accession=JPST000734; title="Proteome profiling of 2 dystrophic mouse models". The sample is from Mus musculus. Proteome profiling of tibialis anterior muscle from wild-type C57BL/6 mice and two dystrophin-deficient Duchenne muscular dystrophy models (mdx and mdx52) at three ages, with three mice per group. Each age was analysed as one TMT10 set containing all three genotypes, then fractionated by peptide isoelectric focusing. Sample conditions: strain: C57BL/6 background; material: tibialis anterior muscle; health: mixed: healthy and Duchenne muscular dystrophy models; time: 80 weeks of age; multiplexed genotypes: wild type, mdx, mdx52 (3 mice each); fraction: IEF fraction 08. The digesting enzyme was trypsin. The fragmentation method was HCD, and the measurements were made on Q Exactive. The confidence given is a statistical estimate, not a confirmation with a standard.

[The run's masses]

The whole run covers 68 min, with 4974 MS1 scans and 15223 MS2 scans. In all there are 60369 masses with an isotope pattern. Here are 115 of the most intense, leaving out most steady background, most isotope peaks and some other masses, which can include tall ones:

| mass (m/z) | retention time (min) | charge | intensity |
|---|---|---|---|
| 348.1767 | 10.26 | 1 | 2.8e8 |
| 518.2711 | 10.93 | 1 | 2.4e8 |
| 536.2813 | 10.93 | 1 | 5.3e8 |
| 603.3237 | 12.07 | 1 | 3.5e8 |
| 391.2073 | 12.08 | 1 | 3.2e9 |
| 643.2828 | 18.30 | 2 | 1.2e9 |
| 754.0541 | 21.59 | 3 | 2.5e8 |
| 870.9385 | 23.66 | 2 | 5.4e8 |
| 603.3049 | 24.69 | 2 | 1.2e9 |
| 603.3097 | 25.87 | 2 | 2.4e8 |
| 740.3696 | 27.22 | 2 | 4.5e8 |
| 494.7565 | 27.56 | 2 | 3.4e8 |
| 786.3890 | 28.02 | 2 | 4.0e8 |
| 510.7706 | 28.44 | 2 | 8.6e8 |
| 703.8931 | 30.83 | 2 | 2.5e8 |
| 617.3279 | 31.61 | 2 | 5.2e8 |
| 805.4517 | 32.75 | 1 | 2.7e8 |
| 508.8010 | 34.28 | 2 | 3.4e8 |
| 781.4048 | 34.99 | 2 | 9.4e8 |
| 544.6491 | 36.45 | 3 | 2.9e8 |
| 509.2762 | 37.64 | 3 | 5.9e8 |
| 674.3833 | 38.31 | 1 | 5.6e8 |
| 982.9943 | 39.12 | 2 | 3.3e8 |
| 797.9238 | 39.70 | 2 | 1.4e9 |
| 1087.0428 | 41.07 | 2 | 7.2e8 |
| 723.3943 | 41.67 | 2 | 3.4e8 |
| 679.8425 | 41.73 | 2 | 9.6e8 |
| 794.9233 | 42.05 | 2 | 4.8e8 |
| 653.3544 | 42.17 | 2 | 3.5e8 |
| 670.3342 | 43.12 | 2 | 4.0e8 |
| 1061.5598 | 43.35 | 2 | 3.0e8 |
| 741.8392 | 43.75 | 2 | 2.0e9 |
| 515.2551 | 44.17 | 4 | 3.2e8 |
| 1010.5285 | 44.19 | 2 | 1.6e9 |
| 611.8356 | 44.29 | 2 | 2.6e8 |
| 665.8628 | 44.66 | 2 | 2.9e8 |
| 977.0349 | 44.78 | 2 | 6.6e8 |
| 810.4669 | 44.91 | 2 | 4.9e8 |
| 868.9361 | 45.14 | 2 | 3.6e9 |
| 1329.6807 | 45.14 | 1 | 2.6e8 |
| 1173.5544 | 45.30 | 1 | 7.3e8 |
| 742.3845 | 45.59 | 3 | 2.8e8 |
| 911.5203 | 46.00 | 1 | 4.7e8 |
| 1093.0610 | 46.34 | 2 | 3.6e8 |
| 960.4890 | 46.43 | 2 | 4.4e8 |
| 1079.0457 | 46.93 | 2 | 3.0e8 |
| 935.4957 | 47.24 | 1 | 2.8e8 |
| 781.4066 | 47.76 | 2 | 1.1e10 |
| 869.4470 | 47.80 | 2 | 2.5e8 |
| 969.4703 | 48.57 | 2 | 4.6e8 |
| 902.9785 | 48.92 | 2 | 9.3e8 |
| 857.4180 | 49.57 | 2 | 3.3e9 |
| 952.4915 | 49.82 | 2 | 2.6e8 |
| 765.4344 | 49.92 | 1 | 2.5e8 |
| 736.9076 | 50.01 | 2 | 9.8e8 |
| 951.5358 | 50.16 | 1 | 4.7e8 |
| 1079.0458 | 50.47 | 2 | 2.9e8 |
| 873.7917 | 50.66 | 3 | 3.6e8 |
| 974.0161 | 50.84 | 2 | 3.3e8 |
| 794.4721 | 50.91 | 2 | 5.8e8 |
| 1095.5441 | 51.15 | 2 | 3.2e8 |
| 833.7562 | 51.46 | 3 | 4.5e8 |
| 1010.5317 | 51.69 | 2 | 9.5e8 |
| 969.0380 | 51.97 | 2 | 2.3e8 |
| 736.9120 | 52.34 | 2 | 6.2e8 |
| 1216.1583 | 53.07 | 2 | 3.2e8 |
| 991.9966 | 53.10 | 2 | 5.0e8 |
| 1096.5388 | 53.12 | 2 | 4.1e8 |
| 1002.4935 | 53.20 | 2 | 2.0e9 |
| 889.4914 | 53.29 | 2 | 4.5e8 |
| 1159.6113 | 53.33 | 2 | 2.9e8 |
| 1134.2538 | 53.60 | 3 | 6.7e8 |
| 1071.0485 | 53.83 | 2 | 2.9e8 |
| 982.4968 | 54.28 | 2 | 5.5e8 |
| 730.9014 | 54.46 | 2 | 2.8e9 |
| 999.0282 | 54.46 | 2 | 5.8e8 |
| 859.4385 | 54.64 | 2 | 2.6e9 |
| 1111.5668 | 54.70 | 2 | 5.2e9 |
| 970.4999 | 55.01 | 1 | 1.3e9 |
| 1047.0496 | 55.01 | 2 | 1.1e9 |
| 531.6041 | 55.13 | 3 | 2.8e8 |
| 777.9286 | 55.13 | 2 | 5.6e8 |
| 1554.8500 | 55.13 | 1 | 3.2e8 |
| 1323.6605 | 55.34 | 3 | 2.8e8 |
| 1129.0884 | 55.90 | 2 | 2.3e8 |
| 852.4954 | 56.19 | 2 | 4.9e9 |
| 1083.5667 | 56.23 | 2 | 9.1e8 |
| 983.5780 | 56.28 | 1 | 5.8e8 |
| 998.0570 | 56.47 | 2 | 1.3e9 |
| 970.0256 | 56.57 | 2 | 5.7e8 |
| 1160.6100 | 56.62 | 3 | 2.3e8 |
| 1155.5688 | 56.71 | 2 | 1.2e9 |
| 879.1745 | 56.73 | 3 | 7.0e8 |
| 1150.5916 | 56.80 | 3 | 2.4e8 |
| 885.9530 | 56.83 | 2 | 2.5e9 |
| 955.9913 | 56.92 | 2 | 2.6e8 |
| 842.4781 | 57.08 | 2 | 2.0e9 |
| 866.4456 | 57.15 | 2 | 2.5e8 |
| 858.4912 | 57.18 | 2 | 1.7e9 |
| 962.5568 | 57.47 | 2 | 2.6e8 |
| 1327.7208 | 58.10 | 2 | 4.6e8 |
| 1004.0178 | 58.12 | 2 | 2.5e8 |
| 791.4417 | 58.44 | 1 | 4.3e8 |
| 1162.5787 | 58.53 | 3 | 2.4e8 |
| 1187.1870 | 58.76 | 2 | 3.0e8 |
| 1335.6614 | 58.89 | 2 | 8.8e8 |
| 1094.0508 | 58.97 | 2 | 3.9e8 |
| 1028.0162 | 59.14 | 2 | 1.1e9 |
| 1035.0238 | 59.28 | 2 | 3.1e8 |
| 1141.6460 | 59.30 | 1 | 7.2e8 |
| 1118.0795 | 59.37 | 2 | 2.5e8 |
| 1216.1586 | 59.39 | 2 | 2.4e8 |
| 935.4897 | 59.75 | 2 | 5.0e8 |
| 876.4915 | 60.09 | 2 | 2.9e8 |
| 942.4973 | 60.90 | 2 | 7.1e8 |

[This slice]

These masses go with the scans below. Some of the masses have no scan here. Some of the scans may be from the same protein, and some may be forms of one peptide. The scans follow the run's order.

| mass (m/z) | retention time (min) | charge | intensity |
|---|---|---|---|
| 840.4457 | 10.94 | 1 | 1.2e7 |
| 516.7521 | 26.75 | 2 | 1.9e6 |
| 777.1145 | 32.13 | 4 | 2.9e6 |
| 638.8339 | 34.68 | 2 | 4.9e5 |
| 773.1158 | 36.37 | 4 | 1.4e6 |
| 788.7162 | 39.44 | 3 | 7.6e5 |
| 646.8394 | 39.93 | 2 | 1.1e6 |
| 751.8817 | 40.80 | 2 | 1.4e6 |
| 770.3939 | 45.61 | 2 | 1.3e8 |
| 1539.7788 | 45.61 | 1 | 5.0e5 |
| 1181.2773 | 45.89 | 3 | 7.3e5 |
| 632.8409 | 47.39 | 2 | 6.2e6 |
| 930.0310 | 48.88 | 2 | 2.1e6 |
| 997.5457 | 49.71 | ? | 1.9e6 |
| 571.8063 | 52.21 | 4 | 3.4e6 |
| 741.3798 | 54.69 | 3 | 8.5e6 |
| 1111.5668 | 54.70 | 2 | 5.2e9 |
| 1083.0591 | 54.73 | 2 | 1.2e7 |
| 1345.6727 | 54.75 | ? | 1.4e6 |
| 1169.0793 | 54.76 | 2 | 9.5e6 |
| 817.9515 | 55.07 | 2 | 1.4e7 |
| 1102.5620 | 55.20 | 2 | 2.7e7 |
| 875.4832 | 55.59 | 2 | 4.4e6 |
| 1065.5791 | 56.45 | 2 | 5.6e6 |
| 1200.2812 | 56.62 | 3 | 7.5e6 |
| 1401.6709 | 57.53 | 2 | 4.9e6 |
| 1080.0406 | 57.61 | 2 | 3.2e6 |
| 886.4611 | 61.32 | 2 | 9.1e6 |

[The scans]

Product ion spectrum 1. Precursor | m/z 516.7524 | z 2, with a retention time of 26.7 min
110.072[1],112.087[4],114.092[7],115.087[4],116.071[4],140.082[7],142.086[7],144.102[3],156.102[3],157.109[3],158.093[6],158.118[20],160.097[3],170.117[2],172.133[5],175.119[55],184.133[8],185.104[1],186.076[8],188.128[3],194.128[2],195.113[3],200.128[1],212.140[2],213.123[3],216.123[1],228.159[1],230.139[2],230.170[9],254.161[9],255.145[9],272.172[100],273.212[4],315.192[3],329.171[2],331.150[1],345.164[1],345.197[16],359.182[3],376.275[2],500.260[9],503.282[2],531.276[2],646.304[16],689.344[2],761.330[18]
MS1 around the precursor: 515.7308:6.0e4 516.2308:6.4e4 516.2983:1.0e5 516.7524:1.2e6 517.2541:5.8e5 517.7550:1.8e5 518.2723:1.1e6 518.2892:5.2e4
Fragment ions:
112.087,immonium R-NH3
157.109,y1-H2O
158.093,y1-NH3
175.119,y1
230.170,cleaved tag
254.161,y2-H2O
255.145,y2-NH3
272.172,y2
503.282,a3
531.276,b3
646.304,b4
761.330,b5
Possible peptides:
  [TMT6plex]-GM[Oxidation]PDDPR, 95%
From: SWI/SNF-related matrix-associated actin-dependent regulator of chromatin subfamily A member 4 (Smarca4, Q3TKT4)

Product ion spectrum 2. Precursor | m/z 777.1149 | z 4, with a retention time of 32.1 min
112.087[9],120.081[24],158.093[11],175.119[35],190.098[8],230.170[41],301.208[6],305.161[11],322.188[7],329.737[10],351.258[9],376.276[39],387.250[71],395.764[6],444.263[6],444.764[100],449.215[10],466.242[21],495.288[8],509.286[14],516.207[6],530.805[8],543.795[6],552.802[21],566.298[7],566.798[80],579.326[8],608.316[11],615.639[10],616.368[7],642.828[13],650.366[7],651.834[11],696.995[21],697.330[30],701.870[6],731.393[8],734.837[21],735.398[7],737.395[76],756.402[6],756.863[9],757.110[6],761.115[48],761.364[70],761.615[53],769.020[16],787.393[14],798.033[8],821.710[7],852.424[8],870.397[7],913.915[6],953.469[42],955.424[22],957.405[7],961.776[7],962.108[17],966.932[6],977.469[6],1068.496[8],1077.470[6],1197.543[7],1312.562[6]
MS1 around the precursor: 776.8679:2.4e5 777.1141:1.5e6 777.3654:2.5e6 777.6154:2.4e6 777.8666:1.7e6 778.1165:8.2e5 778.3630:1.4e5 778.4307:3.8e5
Fragment ions:
112.087,immonium R-NH3
120.081,immonium F
158.093,y1-NH3
175.119,y1
230.170,cleaved tag
301.208,b1
305.161,y2-NH3
322.188,y2
329.737,b2++
387.250,b3++
444.764,b4++
449.215,y4-NH3
466.242,y4
509.286,b5++
516.207,int(DRDE)
566.798,b6++
579.326,y5
650.366,y6
734.837,y13++
737.395,y7
761.115,parent-CH4SO++++
761.364,parent-CH4SO++++ isotope
761.615,parent-CH4SO++++ 2nd isotope
852.424,y8
870.397,y16++
913.915,y17++
953.469,y9
1068.496,y10
1197.543,y11
1312.562,y12
Possible peptides:
  [TMT6plex]-AK[TMT6plex]DDEDM[Oxidation]SVGDRDEDTDSAIGSFR, 99%
From: Serine/threonine/tyrosine-interacting-like protein 2 (Styxl2, Q148W8)

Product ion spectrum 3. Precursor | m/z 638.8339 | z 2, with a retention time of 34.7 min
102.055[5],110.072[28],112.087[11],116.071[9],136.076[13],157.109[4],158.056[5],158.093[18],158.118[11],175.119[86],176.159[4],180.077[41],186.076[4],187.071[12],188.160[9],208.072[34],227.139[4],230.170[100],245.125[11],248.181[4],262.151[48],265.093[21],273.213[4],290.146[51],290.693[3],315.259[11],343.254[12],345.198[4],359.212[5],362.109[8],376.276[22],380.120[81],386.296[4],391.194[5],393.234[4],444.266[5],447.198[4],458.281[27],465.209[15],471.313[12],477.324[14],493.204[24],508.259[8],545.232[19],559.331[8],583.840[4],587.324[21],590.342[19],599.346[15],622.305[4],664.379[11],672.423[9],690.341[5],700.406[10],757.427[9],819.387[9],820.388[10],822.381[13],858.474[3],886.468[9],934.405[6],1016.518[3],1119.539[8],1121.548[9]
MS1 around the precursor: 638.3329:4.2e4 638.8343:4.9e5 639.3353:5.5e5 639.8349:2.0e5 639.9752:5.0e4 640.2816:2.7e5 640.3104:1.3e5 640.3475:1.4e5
Fragment ions:
102.055,immonium E
112.087,immonium R-NH3
157.109,y1-H2O
158.093,y1-NH3
175.119,y1
230.170,cleaved tag
245.125,y2-NH3
262.151,y2
315.259,a1
343.254,b1
391.194,y3
458.281,b2
559.331,a3
587.324,b3
690.341,y6
700.406,b4
757.427,b5
819.387,y7
858.474,a6
886.468,b6
934.405,y8
Possible peptides:
  [TMT6plex]-IDELGEESR, 99%
From: Xin actin-binding repeat-containing protein 2 (Xirp2, Q4U4S6)

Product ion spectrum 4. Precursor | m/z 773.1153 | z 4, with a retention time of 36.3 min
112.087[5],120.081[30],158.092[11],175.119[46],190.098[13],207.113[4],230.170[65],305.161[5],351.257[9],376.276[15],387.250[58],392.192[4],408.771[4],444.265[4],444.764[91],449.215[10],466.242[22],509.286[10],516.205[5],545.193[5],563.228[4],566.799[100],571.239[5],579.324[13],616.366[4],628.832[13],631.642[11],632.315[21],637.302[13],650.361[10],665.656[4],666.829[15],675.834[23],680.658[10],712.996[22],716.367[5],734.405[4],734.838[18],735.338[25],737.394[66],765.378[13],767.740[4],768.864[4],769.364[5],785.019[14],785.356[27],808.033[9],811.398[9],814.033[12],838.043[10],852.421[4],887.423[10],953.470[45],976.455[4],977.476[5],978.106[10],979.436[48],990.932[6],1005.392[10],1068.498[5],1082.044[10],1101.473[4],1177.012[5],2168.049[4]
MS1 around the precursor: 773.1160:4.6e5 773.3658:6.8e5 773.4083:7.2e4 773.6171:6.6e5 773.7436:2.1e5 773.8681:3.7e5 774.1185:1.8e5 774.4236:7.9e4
Relative to scan 2, the neutral mass is about 16.00 Da lighter. The peaks in common include that scan's y4, y5, y6, y7, y8, y9, y10 and y13++.
Fragment ions:
112.087,immonium R-NH3
120.081,immonium F
158.092,y1-NH3
175.119,y1
230.170,cleaved tag
305.161,y2-NH3
387.250,b3++
392.192,y3-NH3
444.764,b4++
449.215,y4-NH3
466.242,y4
509.286,b5++
516.205,int(DRDE)
566.799,b6++
579.324,y5
631.642,b13+++
632.315,b7++
650.361,y6
666.829,b8-H2O++
675.834,b8++
712.996,b15+++
716.367,b9-H2O++
734.838,y13++
735.338,y13++ isotope
737.394,y7
768.864,parent-NH3++++
785.019,b17+++
785.356,b17+++ isotope
811.398,b11++
814.033,b18+++
852.421,y8
953.470,y9
979.436,y18++
1068.498,y10
1101.473,y20++
Possible peptides:
  [TMT6plex]-AK[TMT6plex]DDEDMSVGDRDEDTDSAIGSFR, 99%
From: Serine/threonine/tyrosine-interacting-like protein 2 (Styxl2, Q148W8)

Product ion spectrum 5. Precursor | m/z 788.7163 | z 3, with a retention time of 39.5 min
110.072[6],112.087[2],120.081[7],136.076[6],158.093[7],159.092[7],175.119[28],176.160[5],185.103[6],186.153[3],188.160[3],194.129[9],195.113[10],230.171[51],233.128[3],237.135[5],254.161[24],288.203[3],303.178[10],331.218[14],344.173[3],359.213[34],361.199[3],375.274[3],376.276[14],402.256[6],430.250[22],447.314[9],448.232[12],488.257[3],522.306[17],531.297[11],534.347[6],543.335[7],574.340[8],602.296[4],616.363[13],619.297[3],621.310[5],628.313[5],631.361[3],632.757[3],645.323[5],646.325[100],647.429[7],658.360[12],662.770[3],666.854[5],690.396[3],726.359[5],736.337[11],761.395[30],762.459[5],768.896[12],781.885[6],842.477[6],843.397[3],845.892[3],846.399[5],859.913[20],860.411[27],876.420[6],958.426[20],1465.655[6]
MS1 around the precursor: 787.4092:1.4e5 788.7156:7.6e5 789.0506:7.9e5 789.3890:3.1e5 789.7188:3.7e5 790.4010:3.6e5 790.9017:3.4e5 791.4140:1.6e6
Fragment ions:
112.087,immonium R-NH3
136.076,immonium Y
158.093,y1-NH3
159.092,immonium W
175.119,y1
230.171,cleaved tag
254.161,int(PR)
331.218,a1
344.173,y2-NH3
359.213,b1
361.199,y2
402.256,a2
430.250,b2
448.232,y3
531.297,b3
628.313,b4-H2O
646.325,b4
761.395,y6
859.913,y14++
860.411,y14++ isotope
876.420,y7
1465.655,y12
Possible peptides:
  [TMT6plex]-EATDPRPYEAEN[Deamidated]AIESWR, 99%
From: F-actin-capping protein subunit alpha-2 (Capza2, P47754)

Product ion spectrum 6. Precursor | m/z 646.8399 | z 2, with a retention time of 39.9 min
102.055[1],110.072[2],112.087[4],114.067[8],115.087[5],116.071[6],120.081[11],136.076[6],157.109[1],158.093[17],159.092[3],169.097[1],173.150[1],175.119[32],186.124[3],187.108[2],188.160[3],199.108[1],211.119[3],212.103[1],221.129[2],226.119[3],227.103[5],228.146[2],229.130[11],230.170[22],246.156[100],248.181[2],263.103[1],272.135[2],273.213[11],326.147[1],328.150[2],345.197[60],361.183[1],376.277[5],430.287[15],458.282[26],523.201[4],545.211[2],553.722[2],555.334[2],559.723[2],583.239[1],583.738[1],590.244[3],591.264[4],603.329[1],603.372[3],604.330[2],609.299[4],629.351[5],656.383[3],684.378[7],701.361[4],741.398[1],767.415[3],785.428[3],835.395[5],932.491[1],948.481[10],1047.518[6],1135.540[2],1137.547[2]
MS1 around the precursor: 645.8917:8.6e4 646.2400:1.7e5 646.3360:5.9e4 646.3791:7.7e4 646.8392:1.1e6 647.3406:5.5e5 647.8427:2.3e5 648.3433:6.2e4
Fragment ions:
102.055,immonium E
112.087,immonium R-NH3
120.081,immonium F
157.109,y1-H2O
158.093,y1-NH3
175.119,y1
199.108,int(PE-CO)
227.103,int(PE)
228.146,y2-H2O
229.130,y2-NH3
230.170,cleaved tag
246.156,y2
263.103,int(FD)
328.150,int(PET)
345.197,b1
361.183,y3
430.287,a2
458.282,b2
555.334,b3
590.244,int(PETFD)
609.299,y5
656.383,a4
684.378,b4
767.415,b5-H2O
785.428,b5
835.395,y7
932.491,b6
948.481,y8
1047.518,b7
Possible peptides:
  [TMT6plex]-DLPETFDAR, 99%
From: Cathepsin B (Ctsb, P10605)

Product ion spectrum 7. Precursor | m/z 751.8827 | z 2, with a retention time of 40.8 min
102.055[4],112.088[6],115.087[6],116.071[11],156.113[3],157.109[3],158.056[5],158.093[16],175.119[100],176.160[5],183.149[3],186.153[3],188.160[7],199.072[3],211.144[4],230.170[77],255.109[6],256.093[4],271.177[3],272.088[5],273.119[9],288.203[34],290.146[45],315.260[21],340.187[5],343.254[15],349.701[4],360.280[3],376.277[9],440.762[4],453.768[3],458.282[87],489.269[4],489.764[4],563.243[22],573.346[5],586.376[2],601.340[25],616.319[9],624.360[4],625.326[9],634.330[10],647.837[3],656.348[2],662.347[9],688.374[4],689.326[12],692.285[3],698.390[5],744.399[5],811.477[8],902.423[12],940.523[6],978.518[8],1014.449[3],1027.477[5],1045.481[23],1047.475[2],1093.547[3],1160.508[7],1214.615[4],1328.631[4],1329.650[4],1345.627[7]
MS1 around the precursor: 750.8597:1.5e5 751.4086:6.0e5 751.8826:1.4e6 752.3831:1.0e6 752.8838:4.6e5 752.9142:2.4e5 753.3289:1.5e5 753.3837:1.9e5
Fragment ions:
102.055,immonium E
112.088,immonium R-NH3
157.109,y1-H2O
158.093,y1-NH3
175.119,y1
183.149,int(PL-CO)
211.144,int(PL)
230.170,cleaved tag
273.119,y2-NH3
290.146,y2
315.260,a1
340.187,int(PLE)
343.254,b1
458.282,b2
563.243,y5
573.346,a3
601.340,b3
692.285,y6
698.390,b4
811.477,b5
902.423,y8
940.523,b6
1027.477,y9-H2O
1045.481,y9
1160.508,y10
Possible peptides:
  [TMT6plex]-IDE[Methyl]PLEGSEDR, 90%
From: Heterogeneous nuclear ribonucleoprotein K (Hnrnpk, P61979)

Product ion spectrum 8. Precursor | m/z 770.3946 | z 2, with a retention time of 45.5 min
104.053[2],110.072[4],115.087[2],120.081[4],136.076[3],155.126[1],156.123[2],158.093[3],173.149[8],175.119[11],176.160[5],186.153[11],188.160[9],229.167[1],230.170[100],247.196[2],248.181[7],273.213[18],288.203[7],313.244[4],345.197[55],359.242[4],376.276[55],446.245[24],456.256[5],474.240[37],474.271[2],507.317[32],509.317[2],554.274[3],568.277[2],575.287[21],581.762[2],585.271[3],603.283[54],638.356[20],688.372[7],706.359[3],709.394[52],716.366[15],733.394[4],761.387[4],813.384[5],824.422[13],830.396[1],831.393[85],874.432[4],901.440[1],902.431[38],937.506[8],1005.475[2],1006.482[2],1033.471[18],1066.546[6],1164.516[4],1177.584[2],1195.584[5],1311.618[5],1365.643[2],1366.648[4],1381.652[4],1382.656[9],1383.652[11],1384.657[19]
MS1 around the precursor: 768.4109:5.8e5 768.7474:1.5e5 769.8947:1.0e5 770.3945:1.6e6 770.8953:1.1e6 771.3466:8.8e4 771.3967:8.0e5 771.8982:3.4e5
Fragment ions:
104.053,immonium M
230.170,cleaved tag
345.197,b1
376.276,y1
446.245,a2
474.240,b2
507.317,y2
575.287,a3
585.271,b3-H2O
603.283,b3
638.356,y3
688.372,a4
709.394,y4
716.366,b4
761.387,parent-H2O++
813.384,b5-H2O
824.422,y5
831.393,b5
874.432,a6
902.431,b6
937.506,y6
1005.475,a7
1006.482,a7 isotope
1033.471,b7
1066.546,y7
1164.516,b8
1177.584,y8-H2O
1195.584,y8
Possible peptides:
  [TMT6plex]-N[Deamidated]EELDAMMK[TMT6plex], 99%
From: Myosin regulatory light chain 11 (Myl11, P97457)

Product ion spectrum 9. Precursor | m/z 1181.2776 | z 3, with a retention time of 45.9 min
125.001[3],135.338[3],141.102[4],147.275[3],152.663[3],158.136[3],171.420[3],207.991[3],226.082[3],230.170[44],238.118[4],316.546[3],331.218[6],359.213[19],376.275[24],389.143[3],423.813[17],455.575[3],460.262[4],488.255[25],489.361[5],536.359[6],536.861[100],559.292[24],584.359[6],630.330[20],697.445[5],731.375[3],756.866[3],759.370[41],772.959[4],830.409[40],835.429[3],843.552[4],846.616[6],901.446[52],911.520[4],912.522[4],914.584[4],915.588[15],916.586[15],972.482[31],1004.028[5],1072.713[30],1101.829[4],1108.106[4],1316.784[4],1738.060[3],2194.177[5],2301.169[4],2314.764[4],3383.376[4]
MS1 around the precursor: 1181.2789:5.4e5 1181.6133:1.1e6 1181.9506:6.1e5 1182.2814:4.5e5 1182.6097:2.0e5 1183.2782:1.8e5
Fragment ions:
230.170,cleaved tag
331.218,a1
359.213,b1
376.275,y1
423.813,y3++
460.262,a2
488.255,b2
489.361,y2
536.861,y5++
559.292,b3
584.359,int(PEK[TMT6plex])
630.330,b4
697.445,int(PEK[TMT6plex]L)
731.375,a5
759.370,b5
830.409,b6
846.616,y3
901.446,b7
972.482,b8
1072.713,y5
1316.784,y7
Possible peptides:
  [TMT6plex]-EEAAEAAAPASQNGDDLENLEDPEK[TMT6plex]LK[TMT6plex], 99%
From: C->U-editing enzyme APOBEC-2 (Apobec2, Q9WV35)

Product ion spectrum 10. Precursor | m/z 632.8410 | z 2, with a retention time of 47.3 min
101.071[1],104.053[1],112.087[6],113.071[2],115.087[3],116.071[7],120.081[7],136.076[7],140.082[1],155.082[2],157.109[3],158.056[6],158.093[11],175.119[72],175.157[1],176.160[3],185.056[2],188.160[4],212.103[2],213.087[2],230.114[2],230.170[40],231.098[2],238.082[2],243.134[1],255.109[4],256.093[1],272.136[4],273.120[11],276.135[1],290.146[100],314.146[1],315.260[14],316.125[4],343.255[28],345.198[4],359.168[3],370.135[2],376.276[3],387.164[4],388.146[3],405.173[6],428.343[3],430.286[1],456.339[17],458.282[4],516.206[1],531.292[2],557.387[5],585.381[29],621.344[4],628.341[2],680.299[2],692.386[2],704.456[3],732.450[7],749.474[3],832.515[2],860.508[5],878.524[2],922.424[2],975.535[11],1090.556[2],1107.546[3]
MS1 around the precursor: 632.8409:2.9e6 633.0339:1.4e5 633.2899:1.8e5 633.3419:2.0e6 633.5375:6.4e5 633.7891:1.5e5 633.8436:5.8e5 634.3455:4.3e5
Fragment ions:
101.071,immonium Q
112.087,immonium R-NH3
120.081,immonium F
157.109,y1-H2O
158.093,y1-NH3
175.119,y1
230.170,cleaved tag
243.134,int(LE)
272.136,y2-H2O
273.120,y2-NH3
276.135,int(FQ)
290.146,y2
315.260,a1
343.255,b1
387.164,y3-H2O
388.146,y3-NH3
405.173,y3
428.343,a2
456.339,b2
516.206,y4-NH3
557.387,a3
585.381,b3
680.299,y5
704.456,a4
732.450,b4
832.515,a5
860.508,b5
922.424,y7
975.535,b6
1090.556,b7
Possible peptides:
  [TMT6plex]-LLEFQN[Deamidated]DR, 99%
From: Ferritin light chain 1 (Ftl1, P29391)

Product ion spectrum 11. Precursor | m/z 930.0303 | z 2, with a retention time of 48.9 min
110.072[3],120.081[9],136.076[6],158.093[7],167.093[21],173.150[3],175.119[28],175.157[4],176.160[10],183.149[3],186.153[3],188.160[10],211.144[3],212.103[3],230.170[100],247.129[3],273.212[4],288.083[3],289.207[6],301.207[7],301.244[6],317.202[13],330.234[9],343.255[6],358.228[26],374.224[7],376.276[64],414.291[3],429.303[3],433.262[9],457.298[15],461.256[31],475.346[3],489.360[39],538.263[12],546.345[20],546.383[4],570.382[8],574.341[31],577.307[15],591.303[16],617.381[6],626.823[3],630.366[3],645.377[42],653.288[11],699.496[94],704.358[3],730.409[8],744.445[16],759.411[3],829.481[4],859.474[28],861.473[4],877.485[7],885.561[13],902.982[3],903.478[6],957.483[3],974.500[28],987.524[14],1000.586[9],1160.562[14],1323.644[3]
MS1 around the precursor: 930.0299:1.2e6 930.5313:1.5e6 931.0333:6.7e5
Fragment ions:
183.149,int(PI-CO)
211.144,int(PI)
230.170,cleaved tag
289.207,a1
317.202,b1
374.224,b2
376.276,y1
433.262,a3
461.256,b3
489.360,y2
546.345,a4
574.341,b4
617.381,a5
645.377,b5
699.496,y4
744.445,b6
859.474,b7
885.561,y6
974.500,b8
1000.586,y7
1160.562,b10
Possible peptides:
  [TMT6plex]-SGSLAVDN[Deamidated]ADPILK[TMT6plex], 99%
From: Glycogen debranching enzyme (Agl, F8VPN4)

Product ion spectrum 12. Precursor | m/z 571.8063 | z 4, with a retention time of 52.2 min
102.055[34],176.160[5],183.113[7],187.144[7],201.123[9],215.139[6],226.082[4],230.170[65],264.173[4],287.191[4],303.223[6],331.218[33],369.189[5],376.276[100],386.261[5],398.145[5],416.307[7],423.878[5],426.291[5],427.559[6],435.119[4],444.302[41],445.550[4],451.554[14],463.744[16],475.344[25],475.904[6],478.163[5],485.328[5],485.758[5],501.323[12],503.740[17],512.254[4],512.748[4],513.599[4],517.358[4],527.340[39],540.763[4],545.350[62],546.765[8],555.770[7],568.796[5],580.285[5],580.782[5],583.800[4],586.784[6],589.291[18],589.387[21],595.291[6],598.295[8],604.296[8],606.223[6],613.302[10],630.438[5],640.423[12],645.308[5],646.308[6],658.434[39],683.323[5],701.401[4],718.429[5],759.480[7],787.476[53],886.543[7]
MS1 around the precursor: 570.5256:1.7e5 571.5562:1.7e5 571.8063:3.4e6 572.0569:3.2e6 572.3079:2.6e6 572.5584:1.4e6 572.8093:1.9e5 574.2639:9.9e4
Fragment ions:
102.055,immonium E
187.144,int(IT-CO)
215.139,int(IT)
230.170,cleaved tag
303.223,a1
331.218,b1
376.276,y1
416.307,a2
426.291,b2-H2O
444.302,b2
475.344,y2
485.758,y6++
517.358,a3
527.340,b3-H2O
545.350,b3
586.784,y8++
589.387,y3
630.438,a4
640.423,b4-H2O
658.434,b4
759.480,a5
787.476,b5
886.543,b6
Possible peptides:
  [TMT6plex]-TITLEVEPSDTIENVK[TMT6plex] plus a calcium ion in place of two protons (+37.947 Da), site not determined, 90%
From: Ubiquitin-ribosomal protein eS31 fusion protein (Rps27a, P62983) (or a close relative)

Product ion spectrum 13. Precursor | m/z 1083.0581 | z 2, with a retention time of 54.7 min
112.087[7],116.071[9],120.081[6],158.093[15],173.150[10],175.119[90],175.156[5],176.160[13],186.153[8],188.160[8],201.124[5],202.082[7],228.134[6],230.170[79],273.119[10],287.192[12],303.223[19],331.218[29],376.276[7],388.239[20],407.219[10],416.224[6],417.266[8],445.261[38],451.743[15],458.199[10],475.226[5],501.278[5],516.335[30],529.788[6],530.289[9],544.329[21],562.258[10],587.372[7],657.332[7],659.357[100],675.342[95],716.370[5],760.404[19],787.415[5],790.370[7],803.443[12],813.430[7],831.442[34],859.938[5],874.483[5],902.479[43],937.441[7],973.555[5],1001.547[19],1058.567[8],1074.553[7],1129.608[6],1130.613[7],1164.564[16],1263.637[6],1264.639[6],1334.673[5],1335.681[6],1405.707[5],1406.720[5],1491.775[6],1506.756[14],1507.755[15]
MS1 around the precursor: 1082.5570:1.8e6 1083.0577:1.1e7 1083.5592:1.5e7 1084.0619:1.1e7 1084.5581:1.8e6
Fragment ions:
112.087,immonium R-NH3
120.081,immonium F
158.093,y1-NH3
175.119,y1
201.124,int(IS)
202.082,int(SN)
228.134,int(AVG)
230.170,cleaved tag
273.119,y2-NH3
303.223,a1
331.218,b1
388.239,b2
417.266,a3
445.261,b3
458.199,y4-NH3
475.226,y4
516.335,a4
544.329,b4
562.258,y5
657.332,y6-H2O
659.357,b5
675.342,y6
760.404,b6
790.370,y7
803.443,a7
813.430,b7-H2O
831.442,b7
874.483,a8
902.479,b8
937.441,y8
973.555,a9
1001.547,b9
1058.567,b10
1129.608,b11
1130.613,b11 isotope
1164.564,y11
1263.637,y12
1264.639,y12 isotope
1334.673,y13
1335.681,y13 isotope
1405.707,y14
1406.720,y14 isotope
1506.756,y15
1507.755,y15 isotope
Possible peptides:
  [TMT6plex]-TGGVDTAAVGAVFDISNADR, 99%
From: Creatine kinase M-type (Ckm, P07310)

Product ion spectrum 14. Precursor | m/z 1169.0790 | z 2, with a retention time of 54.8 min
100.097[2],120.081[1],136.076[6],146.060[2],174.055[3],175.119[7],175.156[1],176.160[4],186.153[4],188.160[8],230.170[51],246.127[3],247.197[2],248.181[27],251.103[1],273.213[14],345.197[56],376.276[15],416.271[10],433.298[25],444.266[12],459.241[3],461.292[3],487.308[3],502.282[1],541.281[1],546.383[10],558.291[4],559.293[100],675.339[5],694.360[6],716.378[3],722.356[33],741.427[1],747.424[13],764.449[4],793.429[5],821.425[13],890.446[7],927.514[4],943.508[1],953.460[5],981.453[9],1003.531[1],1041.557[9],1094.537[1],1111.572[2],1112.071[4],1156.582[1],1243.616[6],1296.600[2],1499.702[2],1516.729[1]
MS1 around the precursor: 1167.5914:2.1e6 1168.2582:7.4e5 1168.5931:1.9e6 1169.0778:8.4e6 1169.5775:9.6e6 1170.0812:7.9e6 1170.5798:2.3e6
Fragment ions:
136.076,immonium Y
230.170,cleaved tag
345.197,b1
376.276,y1
416.271,a2
433.298,y2
444.266,b2
541.281,b3-H2O
546.383,y3
559.293,b3
694.360,a4
722.356,b4
747.424,y4-NH3
764.449,y4
793.429,a5
821.425,b5
927.514,y5
953.460,a6
981.453,b6
1041.557,y6
1094.537,b7
1156.582,y7
1243.616,y8
1296.600,b9
1499.702,y10-NH3
1516.729,y10
Possible peptides:
  [TMT6plex]-DVDYVC[Carbamidomethyl]ISDNYW[Dioxidation]LGK[TMT6plex], 90%
From: Cytosolic non-specific dipeptidase (Cndp2, Q9D1A2)

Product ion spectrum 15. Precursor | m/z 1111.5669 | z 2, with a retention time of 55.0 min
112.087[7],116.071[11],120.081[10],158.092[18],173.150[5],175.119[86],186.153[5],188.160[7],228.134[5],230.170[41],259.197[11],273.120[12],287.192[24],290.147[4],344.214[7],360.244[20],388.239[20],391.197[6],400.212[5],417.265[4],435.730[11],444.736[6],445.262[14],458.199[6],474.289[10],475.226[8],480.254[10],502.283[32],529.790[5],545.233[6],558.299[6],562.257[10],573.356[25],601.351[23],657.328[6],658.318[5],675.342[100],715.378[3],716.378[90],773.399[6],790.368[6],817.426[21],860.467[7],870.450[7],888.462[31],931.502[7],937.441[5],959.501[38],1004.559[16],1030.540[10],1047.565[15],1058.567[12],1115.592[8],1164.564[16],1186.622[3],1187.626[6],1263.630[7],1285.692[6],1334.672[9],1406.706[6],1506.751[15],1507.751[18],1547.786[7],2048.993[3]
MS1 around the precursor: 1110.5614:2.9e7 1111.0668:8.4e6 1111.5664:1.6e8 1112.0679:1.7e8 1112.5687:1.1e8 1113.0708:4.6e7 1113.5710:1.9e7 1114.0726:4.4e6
Relative to scan 13, the neutral mass is about 57.02 Da heavier. The two peak together, so the shorter may have broken off the longer in the ion source. Shared peaks include that scan's y5, y6, y7, y8, y11, y12, y13 and y15. Shifted by that mass: that scan's b1 to 388.239 (b2 here), b2 to 445.262 (b3 here), b3 to 502.283 (b4 here), b4 to 601.351 (b5 here), b5 to 716.378 (b6 here).
Fragment ions:
112.087,immonium R-NH3
120.081,immonium F
158.092,y1-NH3
175.119,y1
228.134,int(AVG)
230.170,cleaved tag
259.197,a1
273.120,y2-NH3
287.192,b1
290.147,y2
360.244,a2
388.239,b2
417.265,a3
445.262,b3
458.199,y4-NH3
474.289,a4
475.226,y4
502.283,b4
545.233,y5-NH3
562.257,y5
573.356,a5
601.351,b5
657.328,y6-H2O
658.318,y6-NH3
675.342,y6
716.378,b6
790.368,y7
817.426,b7
860.467,a8
870.450,b8-H2O
888.462,b8
931.502,a9
937.441,y8
959.501,b9
1058.567,b10
1115.592,b11
1164.564,y11
1186.622,b12
1263.630,y12
1285.692,b13
1334.672,y13
1506.751,y15
1507.751,y15 isotope
1547.786,b15
Possible peptides:
  [TMT6plex]-GTGGVDTAAVGAVFDISNADR, 99%
From: Creatine kinase M-type (Ckm, P07310)

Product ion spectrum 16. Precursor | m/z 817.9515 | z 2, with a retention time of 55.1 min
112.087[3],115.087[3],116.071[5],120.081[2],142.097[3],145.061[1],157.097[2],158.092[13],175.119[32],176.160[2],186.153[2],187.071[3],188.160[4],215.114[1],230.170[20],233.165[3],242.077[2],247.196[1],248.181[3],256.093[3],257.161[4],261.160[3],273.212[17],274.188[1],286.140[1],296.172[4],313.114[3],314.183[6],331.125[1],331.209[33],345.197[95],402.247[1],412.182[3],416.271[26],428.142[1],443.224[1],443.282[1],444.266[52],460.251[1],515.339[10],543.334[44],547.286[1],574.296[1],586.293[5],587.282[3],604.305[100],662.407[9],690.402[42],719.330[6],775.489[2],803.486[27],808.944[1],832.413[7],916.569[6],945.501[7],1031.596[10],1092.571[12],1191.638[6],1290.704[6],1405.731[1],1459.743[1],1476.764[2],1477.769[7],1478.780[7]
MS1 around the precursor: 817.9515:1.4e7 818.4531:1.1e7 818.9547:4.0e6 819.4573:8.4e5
Fragment ions:
112.087,immonium R-NH3
120.081,immonium F
145.061,int(GS)
157.097,int(GV)
158.092,y1-NH3
175.119,y1
187.071,int(EG)
230.170,cleaved tag
233.165,int(FL-CO)
257.161,y2-NH3
261.160,int(FL)
274.188,y2
286.140,int(IDG)
314.183,y3-NH3
331.125,int(GSEG)
331.209,y3
345.197,b1
416.271,a2
443.224,y4-NH3
444.266,b2
460.251,y4
515.339,a3
543.334,b3
547.286,y5
586.293,y6-H2O
587.282,y6-NH3
604.305,y6
662.407,a4
690.402,b4
719.330,y7
775.489,a5
803.486,b5
808.944,parent-H2O++
832.413,y8
916.569,b6
945.501,y9
1031.596,b7
1092.571,y10
1191.638,y11
1290.704,y12
Possible peptides:
  [TMT6plex]-DVVFLIDGSEGVR, 99%
From: Collagen alpha-3(VI) chain (Col6a3, E9PWQ3)

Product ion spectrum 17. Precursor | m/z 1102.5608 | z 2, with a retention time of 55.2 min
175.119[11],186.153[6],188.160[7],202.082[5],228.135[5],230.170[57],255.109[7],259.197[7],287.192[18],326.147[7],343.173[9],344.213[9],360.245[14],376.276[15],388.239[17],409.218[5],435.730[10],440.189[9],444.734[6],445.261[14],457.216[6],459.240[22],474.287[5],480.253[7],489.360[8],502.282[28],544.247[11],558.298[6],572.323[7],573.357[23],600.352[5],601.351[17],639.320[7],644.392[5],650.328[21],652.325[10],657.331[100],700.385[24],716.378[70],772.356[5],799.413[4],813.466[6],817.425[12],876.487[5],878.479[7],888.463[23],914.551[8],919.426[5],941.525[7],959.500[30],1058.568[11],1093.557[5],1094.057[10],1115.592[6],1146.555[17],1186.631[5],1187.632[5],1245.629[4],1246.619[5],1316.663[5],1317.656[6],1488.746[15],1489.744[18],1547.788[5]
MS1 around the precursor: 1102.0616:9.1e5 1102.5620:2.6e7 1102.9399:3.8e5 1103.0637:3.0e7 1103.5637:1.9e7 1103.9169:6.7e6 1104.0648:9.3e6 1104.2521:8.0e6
Compared with scan 15, this peptide measures about 18.01 Da lighter. Recurring here: scan 15's b7, b8, b9, b10, b11, b12, b15 and y1. Shifted by that mass: that scan's y4 to 457.216, y5 to 544.247, y6 to 657.331, y7 to 772.356, y8 to 919.426.
Fragment ions:
175.119,y1
202.082,int(SN)
228.135,int(AVG)
230.170,cleaved tag
255.109,y2-NH3
259.197,a1
287.192,b1
326.147,y3-NH3
343.173,y3
360.245,a2
388.239,b2
440.189,y4-NH3
445.261,b3
457.216,y4
474.287,a4
502.282,b4
544.247,y5
573.357,a5
601.351,b5
639.320,y6-H2O
657.331,y6
716.378,b6
772.356,y7
799.413,b7-H2O
817.425,b7
888.463,b8
919.426,y8
959.500,b9
1058.568,b10
1093.557,parent-H2O++
1094.057,parent-NH3++
1115.592,b11
1146.555,y11
1186.631,b12
1187.632,b12 isotope
1245.629,y12
1316.663,y13
1317.656,y13 isotope
1488.746,y15
1489.744,y15 isotope
1547.788,b15
Possible peptides:
  [TMT6plex]-GTGGVDTAAVGAVFDISNAD[Dehydrated]R, 90%
From: Creatine kinase M-type (Ckm, P07310)

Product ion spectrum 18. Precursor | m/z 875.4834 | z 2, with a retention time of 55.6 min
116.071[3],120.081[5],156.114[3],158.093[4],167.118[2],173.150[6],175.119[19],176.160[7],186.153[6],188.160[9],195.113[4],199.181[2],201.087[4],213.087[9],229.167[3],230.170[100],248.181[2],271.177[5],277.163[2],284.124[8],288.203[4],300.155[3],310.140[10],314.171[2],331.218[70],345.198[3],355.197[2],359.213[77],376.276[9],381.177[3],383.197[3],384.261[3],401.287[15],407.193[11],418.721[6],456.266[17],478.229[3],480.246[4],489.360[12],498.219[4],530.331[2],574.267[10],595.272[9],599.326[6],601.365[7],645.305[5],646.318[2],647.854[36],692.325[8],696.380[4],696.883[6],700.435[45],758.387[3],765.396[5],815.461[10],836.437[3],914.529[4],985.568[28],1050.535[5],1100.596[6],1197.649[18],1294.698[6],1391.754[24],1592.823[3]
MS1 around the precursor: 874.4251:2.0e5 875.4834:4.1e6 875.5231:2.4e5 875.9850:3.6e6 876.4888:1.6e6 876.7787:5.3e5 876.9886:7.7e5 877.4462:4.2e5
Fragment ions:
158.093,y1-NH3
167.118,int(PP-CO)
175.119,y1
195.113,int(PP)
201.087,int(AE)
213.087,int(PD)
230.170,cleaved tag
271.177,y2-NH3
284.124,int(PDA)
288.203,y2
300.155,int(VAE)
310.140,int(PPD)
314.171,int(VDV)
331.218,a1
359.213,b1
381.177,int(PPDA)
384.261,y3-NH3
401.287,y3
407.193,int(PPPD)
456.266,b2
478.229,int(PPPDA)
480.246,int(PPDAV)
498.219,int(PDAVD)
530.331,y4
595.272,int(PPDAVD)
599.326,y11++
601.365,y5
647.854,y12++
696.380,y13++
696.883,y13++ isotope
700.435,y6
765.396,b5
815.461,y7
836.437,b6
914.529,y8
985.568,y9
1050.535,b8
1100.596,y10
1197.649,y11
1294.698,y12
1391.754,y13
Possible peptides:
  [TMT6plex]-EPPPDAVDVAELLR, 99%
From: Malonyl-CoA-acyl carrier protein transacylase, mitochondrial (Mcat, Q8R3F5)

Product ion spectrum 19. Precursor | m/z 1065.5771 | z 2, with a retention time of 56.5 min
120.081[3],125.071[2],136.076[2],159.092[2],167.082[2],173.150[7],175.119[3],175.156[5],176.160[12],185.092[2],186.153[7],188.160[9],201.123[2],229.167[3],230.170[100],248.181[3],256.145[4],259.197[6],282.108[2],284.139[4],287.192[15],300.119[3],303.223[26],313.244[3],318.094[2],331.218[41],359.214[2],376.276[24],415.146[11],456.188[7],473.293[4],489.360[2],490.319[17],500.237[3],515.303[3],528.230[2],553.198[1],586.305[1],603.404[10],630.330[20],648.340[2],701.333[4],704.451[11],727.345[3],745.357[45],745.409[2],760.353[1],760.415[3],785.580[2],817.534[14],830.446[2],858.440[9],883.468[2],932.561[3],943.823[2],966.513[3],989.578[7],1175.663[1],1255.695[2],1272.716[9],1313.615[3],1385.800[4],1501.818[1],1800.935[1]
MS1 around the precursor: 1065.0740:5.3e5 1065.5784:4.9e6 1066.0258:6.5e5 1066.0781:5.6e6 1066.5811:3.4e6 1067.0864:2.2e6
Fragment ions:
159.092,immonium W
167.082,int(PS-H2O)
185.092,int(PS)
230.170,cleaved tag
256.145,int(PW-CO)
282.108,int(PSD-H2O)
284.139,int(PW)
300.119,int(PSD)
303.223,a1
318.094,int(SDD)
331.218,b1
376.276,y1
415.146,int(PSDD)
456.188,int(PWGD)
473.293,y2-NH3
490.319,y2
515.303,b3
528.230,int(PSDDL)
603.404,y3
630.330,b4
704.451,y4
727.345,b5-H2O
745.357,b5
817.534,y5
830.446,a6
858.440,b6
932.561,y6
989.578,y7
1175.663,y8
1255.695,y9-NH3
1272.716,y9
1313.615,b10
1385.800,y10
Possible peptides:
  [TMT6plex]-TPSDDLPWGDLTLNK[TMT6plex], 99%
From: Junctional sarcoplasmic reticulum protein 1 (Jsrp1, Q3MI48)

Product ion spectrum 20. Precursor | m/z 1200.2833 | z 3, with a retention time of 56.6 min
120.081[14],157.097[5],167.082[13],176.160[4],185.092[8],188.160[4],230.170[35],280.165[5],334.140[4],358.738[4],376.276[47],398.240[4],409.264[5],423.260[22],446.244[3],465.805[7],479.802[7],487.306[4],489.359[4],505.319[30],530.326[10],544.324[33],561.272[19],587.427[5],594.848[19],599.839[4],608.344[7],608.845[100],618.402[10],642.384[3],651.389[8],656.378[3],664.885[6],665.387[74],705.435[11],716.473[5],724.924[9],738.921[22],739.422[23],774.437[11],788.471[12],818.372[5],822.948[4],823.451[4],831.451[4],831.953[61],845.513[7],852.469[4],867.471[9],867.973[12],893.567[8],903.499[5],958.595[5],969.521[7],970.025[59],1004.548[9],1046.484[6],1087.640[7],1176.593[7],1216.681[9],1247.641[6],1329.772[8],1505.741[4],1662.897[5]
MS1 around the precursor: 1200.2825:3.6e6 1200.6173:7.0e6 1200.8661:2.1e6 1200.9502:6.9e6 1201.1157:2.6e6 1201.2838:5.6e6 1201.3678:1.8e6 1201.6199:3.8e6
Fragment ions:
120.081,immonium F
157.097,int(PS-CO)
167.082,int(PS-H2O)
185.092,int(PS)
230.170,cleaved tag
334.140,int(FAD)
358.738,b2++
376.276,y1
423.260,b3++
479.802,b4++
487.306,y2-H2O
505.319,y2
544.324,b5++
587.427,b1
599.839,b6-H2O++
608.845,b6++
618.402,y3
656.378,b7-H2O++
665.387,b7++
705.435,y4
716.473,b2
738.921,b8++
739.422,b8++ isotope
774.437,b9++
788.471,y5-CH4SO
822.948,b10-H2O++
823.451,b10-H2O++ isotope
831.953,b10++
845.513,b3
852.469,y5
867.471,b11++
867.973,b11++ isotope
903.499,y6-CH4SO
958.595,b4
1004.548,y7-CH4SO
1087.640,b5
1176.593,y9-CH4SO
1216.681,b6
1329.772,b7
1662.897,b10
Possible peptides:
  [TMT6plex]-K[TMT6plex]EELEELFADAPSLGAEAGDTDM[Oxidation]SIEK[TMT6plex], 99%
From: Spectrin beta chain, erythrocytic (Sptb, P15508)

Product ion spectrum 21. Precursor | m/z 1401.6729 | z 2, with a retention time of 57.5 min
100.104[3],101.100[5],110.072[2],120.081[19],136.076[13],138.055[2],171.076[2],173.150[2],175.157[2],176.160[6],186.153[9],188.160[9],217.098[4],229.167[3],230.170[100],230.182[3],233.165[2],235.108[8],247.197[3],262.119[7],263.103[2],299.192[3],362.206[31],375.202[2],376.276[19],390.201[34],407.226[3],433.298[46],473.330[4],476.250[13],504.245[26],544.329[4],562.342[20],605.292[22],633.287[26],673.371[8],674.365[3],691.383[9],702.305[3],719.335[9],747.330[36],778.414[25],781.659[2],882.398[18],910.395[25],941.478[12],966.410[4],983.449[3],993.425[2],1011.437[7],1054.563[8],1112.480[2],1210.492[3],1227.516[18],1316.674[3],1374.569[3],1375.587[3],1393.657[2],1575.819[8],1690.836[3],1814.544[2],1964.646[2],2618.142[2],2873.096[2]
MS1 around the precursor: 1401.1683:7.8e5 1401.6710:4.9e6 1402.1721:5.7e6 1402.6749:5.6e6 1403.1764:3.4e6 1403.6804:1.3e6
Fragment ions:
120.081,immonium F
136.076,immonium Y
230.170,cleaved tag
235.108,int(DF-CO)
262.119,int(FN)
263.103,int(DF)
362.206,a1
375.202,int(IFN)
376.276,y1
390.201,b1
433.298,y2
476.250,a2
504.245,b2
544.329,y3-H2O
562.342,y3
605.292,a3
633.287,b3
673.371,y4-H2O
691.383,y4
719.335,a4
747.330,b4
778.414,y5
882.398,a5
910.395,b5
941.478,y6
983.449,a6
993.425,b6-H2O
1011.437,b6
1054.563,y7
1112.480,b7
1210.492,b8-NH3
1227.516,b8
1575.819,y11
Possible peptides:
  [TMT6plex]-C[Carbamidomethyl]NENYTTDFIFNLYSEEGK[TMT6plex], 99%
From: ATP-dependent 6-phosphofructokinase, muscle type (Pfkm, P47857)

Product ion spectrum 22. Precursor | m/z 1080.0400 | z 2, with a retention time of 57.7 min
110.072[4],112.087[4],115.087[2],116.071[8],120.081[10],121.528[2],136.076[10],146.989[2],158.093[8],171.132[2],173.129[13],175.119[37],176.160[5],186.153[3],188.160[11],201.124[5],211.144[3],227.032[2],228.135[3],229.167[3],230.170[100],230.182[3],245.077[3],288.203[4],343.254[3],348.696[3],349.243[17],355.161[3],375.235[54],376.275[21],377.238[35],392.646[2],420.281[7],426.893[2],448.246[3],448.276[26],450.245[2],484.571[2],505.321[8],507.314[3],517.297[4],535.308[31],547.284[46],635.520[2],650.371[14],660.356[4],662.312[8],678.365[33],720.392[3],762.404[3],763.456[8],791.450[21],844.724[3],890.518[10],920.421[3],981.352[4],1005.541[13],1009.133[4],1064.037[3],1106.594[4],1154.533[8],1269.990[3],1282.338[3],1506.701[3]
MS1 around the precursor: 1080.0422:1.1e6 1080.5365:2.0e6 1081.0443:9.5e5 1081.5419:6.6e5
Fragment ions:
112.087,immonium R-NH3
120.081,immonium F
136.076,immonium Y
158.093,y1-NH3
173.129,int(TV-CO)
175.119,y1
201.124,int(TV)
230.170,cleaved tag
245.077,int(ED)
288.203,y2
349.243,a1
375.235,y3
377.238,b1
420.281,a2
448.276,b2
507.314,a3
517.297,b3-H2O
535.308,b3
547.284,y5
650.371,a4
660.356,b4-H2O
662.312,y6
678.365,b4
763.456,a5
791.450,b5
890.518,b6
1005.541,b7
1106.594,b8
1154.533,y10
Possible peptides:
  [TMT6plex]-FASE[Methyl]IVDTVYEDGDSIR, 90%
From: Collagen alpha-3(VI) chain (Col6a3, E9PWQ3)

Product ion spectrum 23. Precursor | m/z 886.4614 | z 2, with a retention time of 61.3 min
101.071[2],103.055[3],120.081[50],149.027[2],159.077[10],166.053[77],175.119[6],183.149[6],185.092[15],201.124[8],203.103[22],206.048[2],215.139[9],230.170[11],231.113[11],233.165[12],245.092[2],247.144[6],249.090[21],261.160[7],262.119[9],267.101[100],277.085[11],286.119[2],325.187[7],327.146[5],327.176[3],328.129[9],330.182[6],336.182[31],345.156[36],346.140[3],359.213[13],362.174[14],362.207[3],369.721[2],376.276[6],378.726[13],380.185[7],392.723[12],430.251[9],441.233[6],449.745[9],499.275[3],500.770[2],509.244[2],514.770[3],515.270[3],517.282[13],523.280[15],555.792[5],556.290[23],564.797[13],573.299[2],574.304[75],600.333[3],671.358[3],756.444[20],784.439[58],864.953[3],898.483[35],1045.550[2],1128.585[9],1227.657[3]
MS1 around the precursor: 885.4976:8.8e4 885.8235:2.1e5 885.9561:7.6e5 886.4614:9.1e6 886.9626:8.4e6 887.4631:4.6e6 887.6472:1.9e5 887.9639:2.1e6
Fragment ions:
120.081,immonium F
159.077,int(AS)
166.053,y1
201.124,int(TV)
203.103,y2-CH4SO
215.139,int(LT)
230.170,cleaved tag
233.165,int(FL-CO)
247.144,int(VF)
249.090,y2-H2O
261.160,int(FL)
262.119,int(NF)
267.101,y2
325.187,int(PIN)
359.213,b1
362.174,y3-H2O
362.207,int(FLT)
380.185,y3
430.251,b2
499.275,b3-H2O
509.244,y4-H2O
517.282,b3
556.290,b4-H2O
573.299,int(PINFT)
574.304,b4
671.358,b5
756.444,a6
784.439,b6
898.483,b7
1045.550,b8
1128.585,b9-H2O
1227.657,b10-H2O
Possible peptides:
  [TMT6plex]-EASGPINFTVFLTM[Oxidation], 99%
From: Myosin regulatory light chain 11 (Myl11, P97457)

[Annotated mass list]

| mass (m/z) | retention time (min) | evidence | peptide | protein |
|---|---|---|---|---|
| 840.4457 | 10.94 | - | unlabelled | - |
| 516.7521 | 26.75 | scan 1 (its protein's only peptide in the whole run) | [TMT6plex]-GM[Oxidation]PDDPR | Smarca4 (rests on one peptide) |
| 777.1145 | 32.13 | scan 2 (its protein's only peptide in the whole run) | [TMT6plex]-AK[TMT6plex]DDEDM[Oxidation]SVGDRDEDTDSAIGSFR | Styxl2 (rests on one peptide) |
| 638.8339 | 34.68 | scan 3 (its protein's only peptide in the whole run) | [TMT6plex]-IDELGEESR | Xirp2 (rests on one peptide) |
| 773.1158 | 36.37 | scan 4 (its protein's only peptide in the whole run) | [TMT6plex]-AK[TMT6plex]DDEDMSVGDRDEDTDSAIGSFR | Styxl2 (rests on one peptide) |
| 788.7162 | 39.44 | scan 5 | [TMT6plex]-EATDPRPYEAEN[Deamidated]AIESWR | Capza2 |
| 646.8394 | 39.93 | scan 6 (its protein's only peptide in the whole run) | [TMT6plex]-DLPETFDAR | Ctsb (rests on one peptide) |
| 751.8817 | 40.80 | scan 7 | [TMT6plex]-IDE[Methyl]PLEGSEDR | Hnrnpk |
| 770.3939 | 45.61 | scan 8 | [TMT6plex]-N[Deamidated]EELDAMMK[TMT6plex] | Myl11 |
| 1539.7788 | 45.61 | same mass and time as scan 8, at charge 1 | [TMT6plex]-N[Deamidated]EELDAMMK[TMT6plex] | Myl11 |
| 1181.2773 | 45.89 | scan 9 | [TMT6plex]-EEAAEAAAPASQNGDDLENLEDPEK[TMT6plex]LK[TMT6plex] | Apobec2 |
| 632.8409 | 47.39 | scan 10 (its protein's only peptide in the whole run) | [TMT6plex]-LLEFQN[Deamidated]DR | Ftl1 (rests on one peptide) |
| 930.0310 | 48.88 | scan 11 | [TMT6plex]-SGSLAVDN[Deamidated]ADPILK[TMT6plex] | Agl |
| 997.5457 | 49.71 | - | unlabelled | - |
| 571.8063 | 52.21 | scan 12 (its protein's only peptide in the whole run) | [TMT6plex]-TITLEVEPSDTIENVK[TMT6plex] with a calcium ion in place of two protons (+37.947 Da); the site is not settled | Rps27a (or a close relative) (rests on one peptide) |
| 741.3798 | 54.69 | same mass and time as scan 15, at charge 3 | [TMT6plex]-GTGGVDTAAVGAVFDISNADR | Ckm |
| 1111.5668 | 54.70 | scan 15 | [TMT6plex]-GTGGVDTAAVGAVFDISNADR | Ckm |
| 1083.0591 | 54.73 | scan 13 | [TMT6plex]-TGGVDTAAVGAVFDISNADR | Ckm |
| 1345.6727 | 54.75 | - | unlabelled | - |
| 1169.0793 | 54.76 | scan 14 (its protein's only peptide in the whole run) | [TMT6plex]-DVDYVC[Carbamidomethyl]ISDNYW[Dioxidation]LGK[TMT6plex] | Cndp2 (rests on one peptide) |
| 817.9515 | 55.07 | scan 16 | [TMT6plex]-DVVFLIDGSEGVR | Col6a3 |
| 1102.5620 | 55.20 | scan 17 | [TMT6plex]-GTGGVDTAAVGAVFDISNAD[Dehydrated]R | Ckm |
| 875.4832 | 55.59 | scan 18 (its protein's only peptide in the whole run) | [TMT6plex]-EPPPDAVDVAELLR | Mcat (rests on one peptide) |
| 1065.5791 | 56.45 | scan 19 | [TMT6plex]-TPSDDLPWGDLTLNK[TMT6plex] | Jsrp1 |
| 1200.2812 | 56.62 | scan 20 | [TMT6plex]-K[TMT6plex]EELEELFADAPSLGAEAGDTDM[Oxidation]SIEK[TMT6plex] | Sptb |
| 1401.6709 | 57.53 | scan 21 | [TMT6plex]-C[Carbamidomethyl]NENYTTDFIFNLYSEEGK[TMT6plex] | Pfkm |
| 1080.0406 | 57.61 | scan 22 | [TMT6plex]-FASE[Methyl]IVDTVYEDGDSIR | Col6a3 |
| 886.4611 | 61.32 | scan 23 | [TMT6plex]-EASGPINFTVFLTM[Oxidation] | Myl11 |

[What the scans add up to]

- Scans 8 and 23: 2 peptides of Myosin regulatory light chain 11 (Myl11, P97457). These scans cover residues 64-86 of its 169 residues.
- Scans 13, 15 and 17: 2 peptides of Creatine kinase M-type (Ckm, P07310). These scans cover residues 321-341 of its 381 residues.
- Scans 16 and 22: 2 peptides of Collagen alpha-3(VI) chain (Col6a3, E9PWQ3). These scans cover residues 1026-1038 and 1658-1674 of its 3284 residues.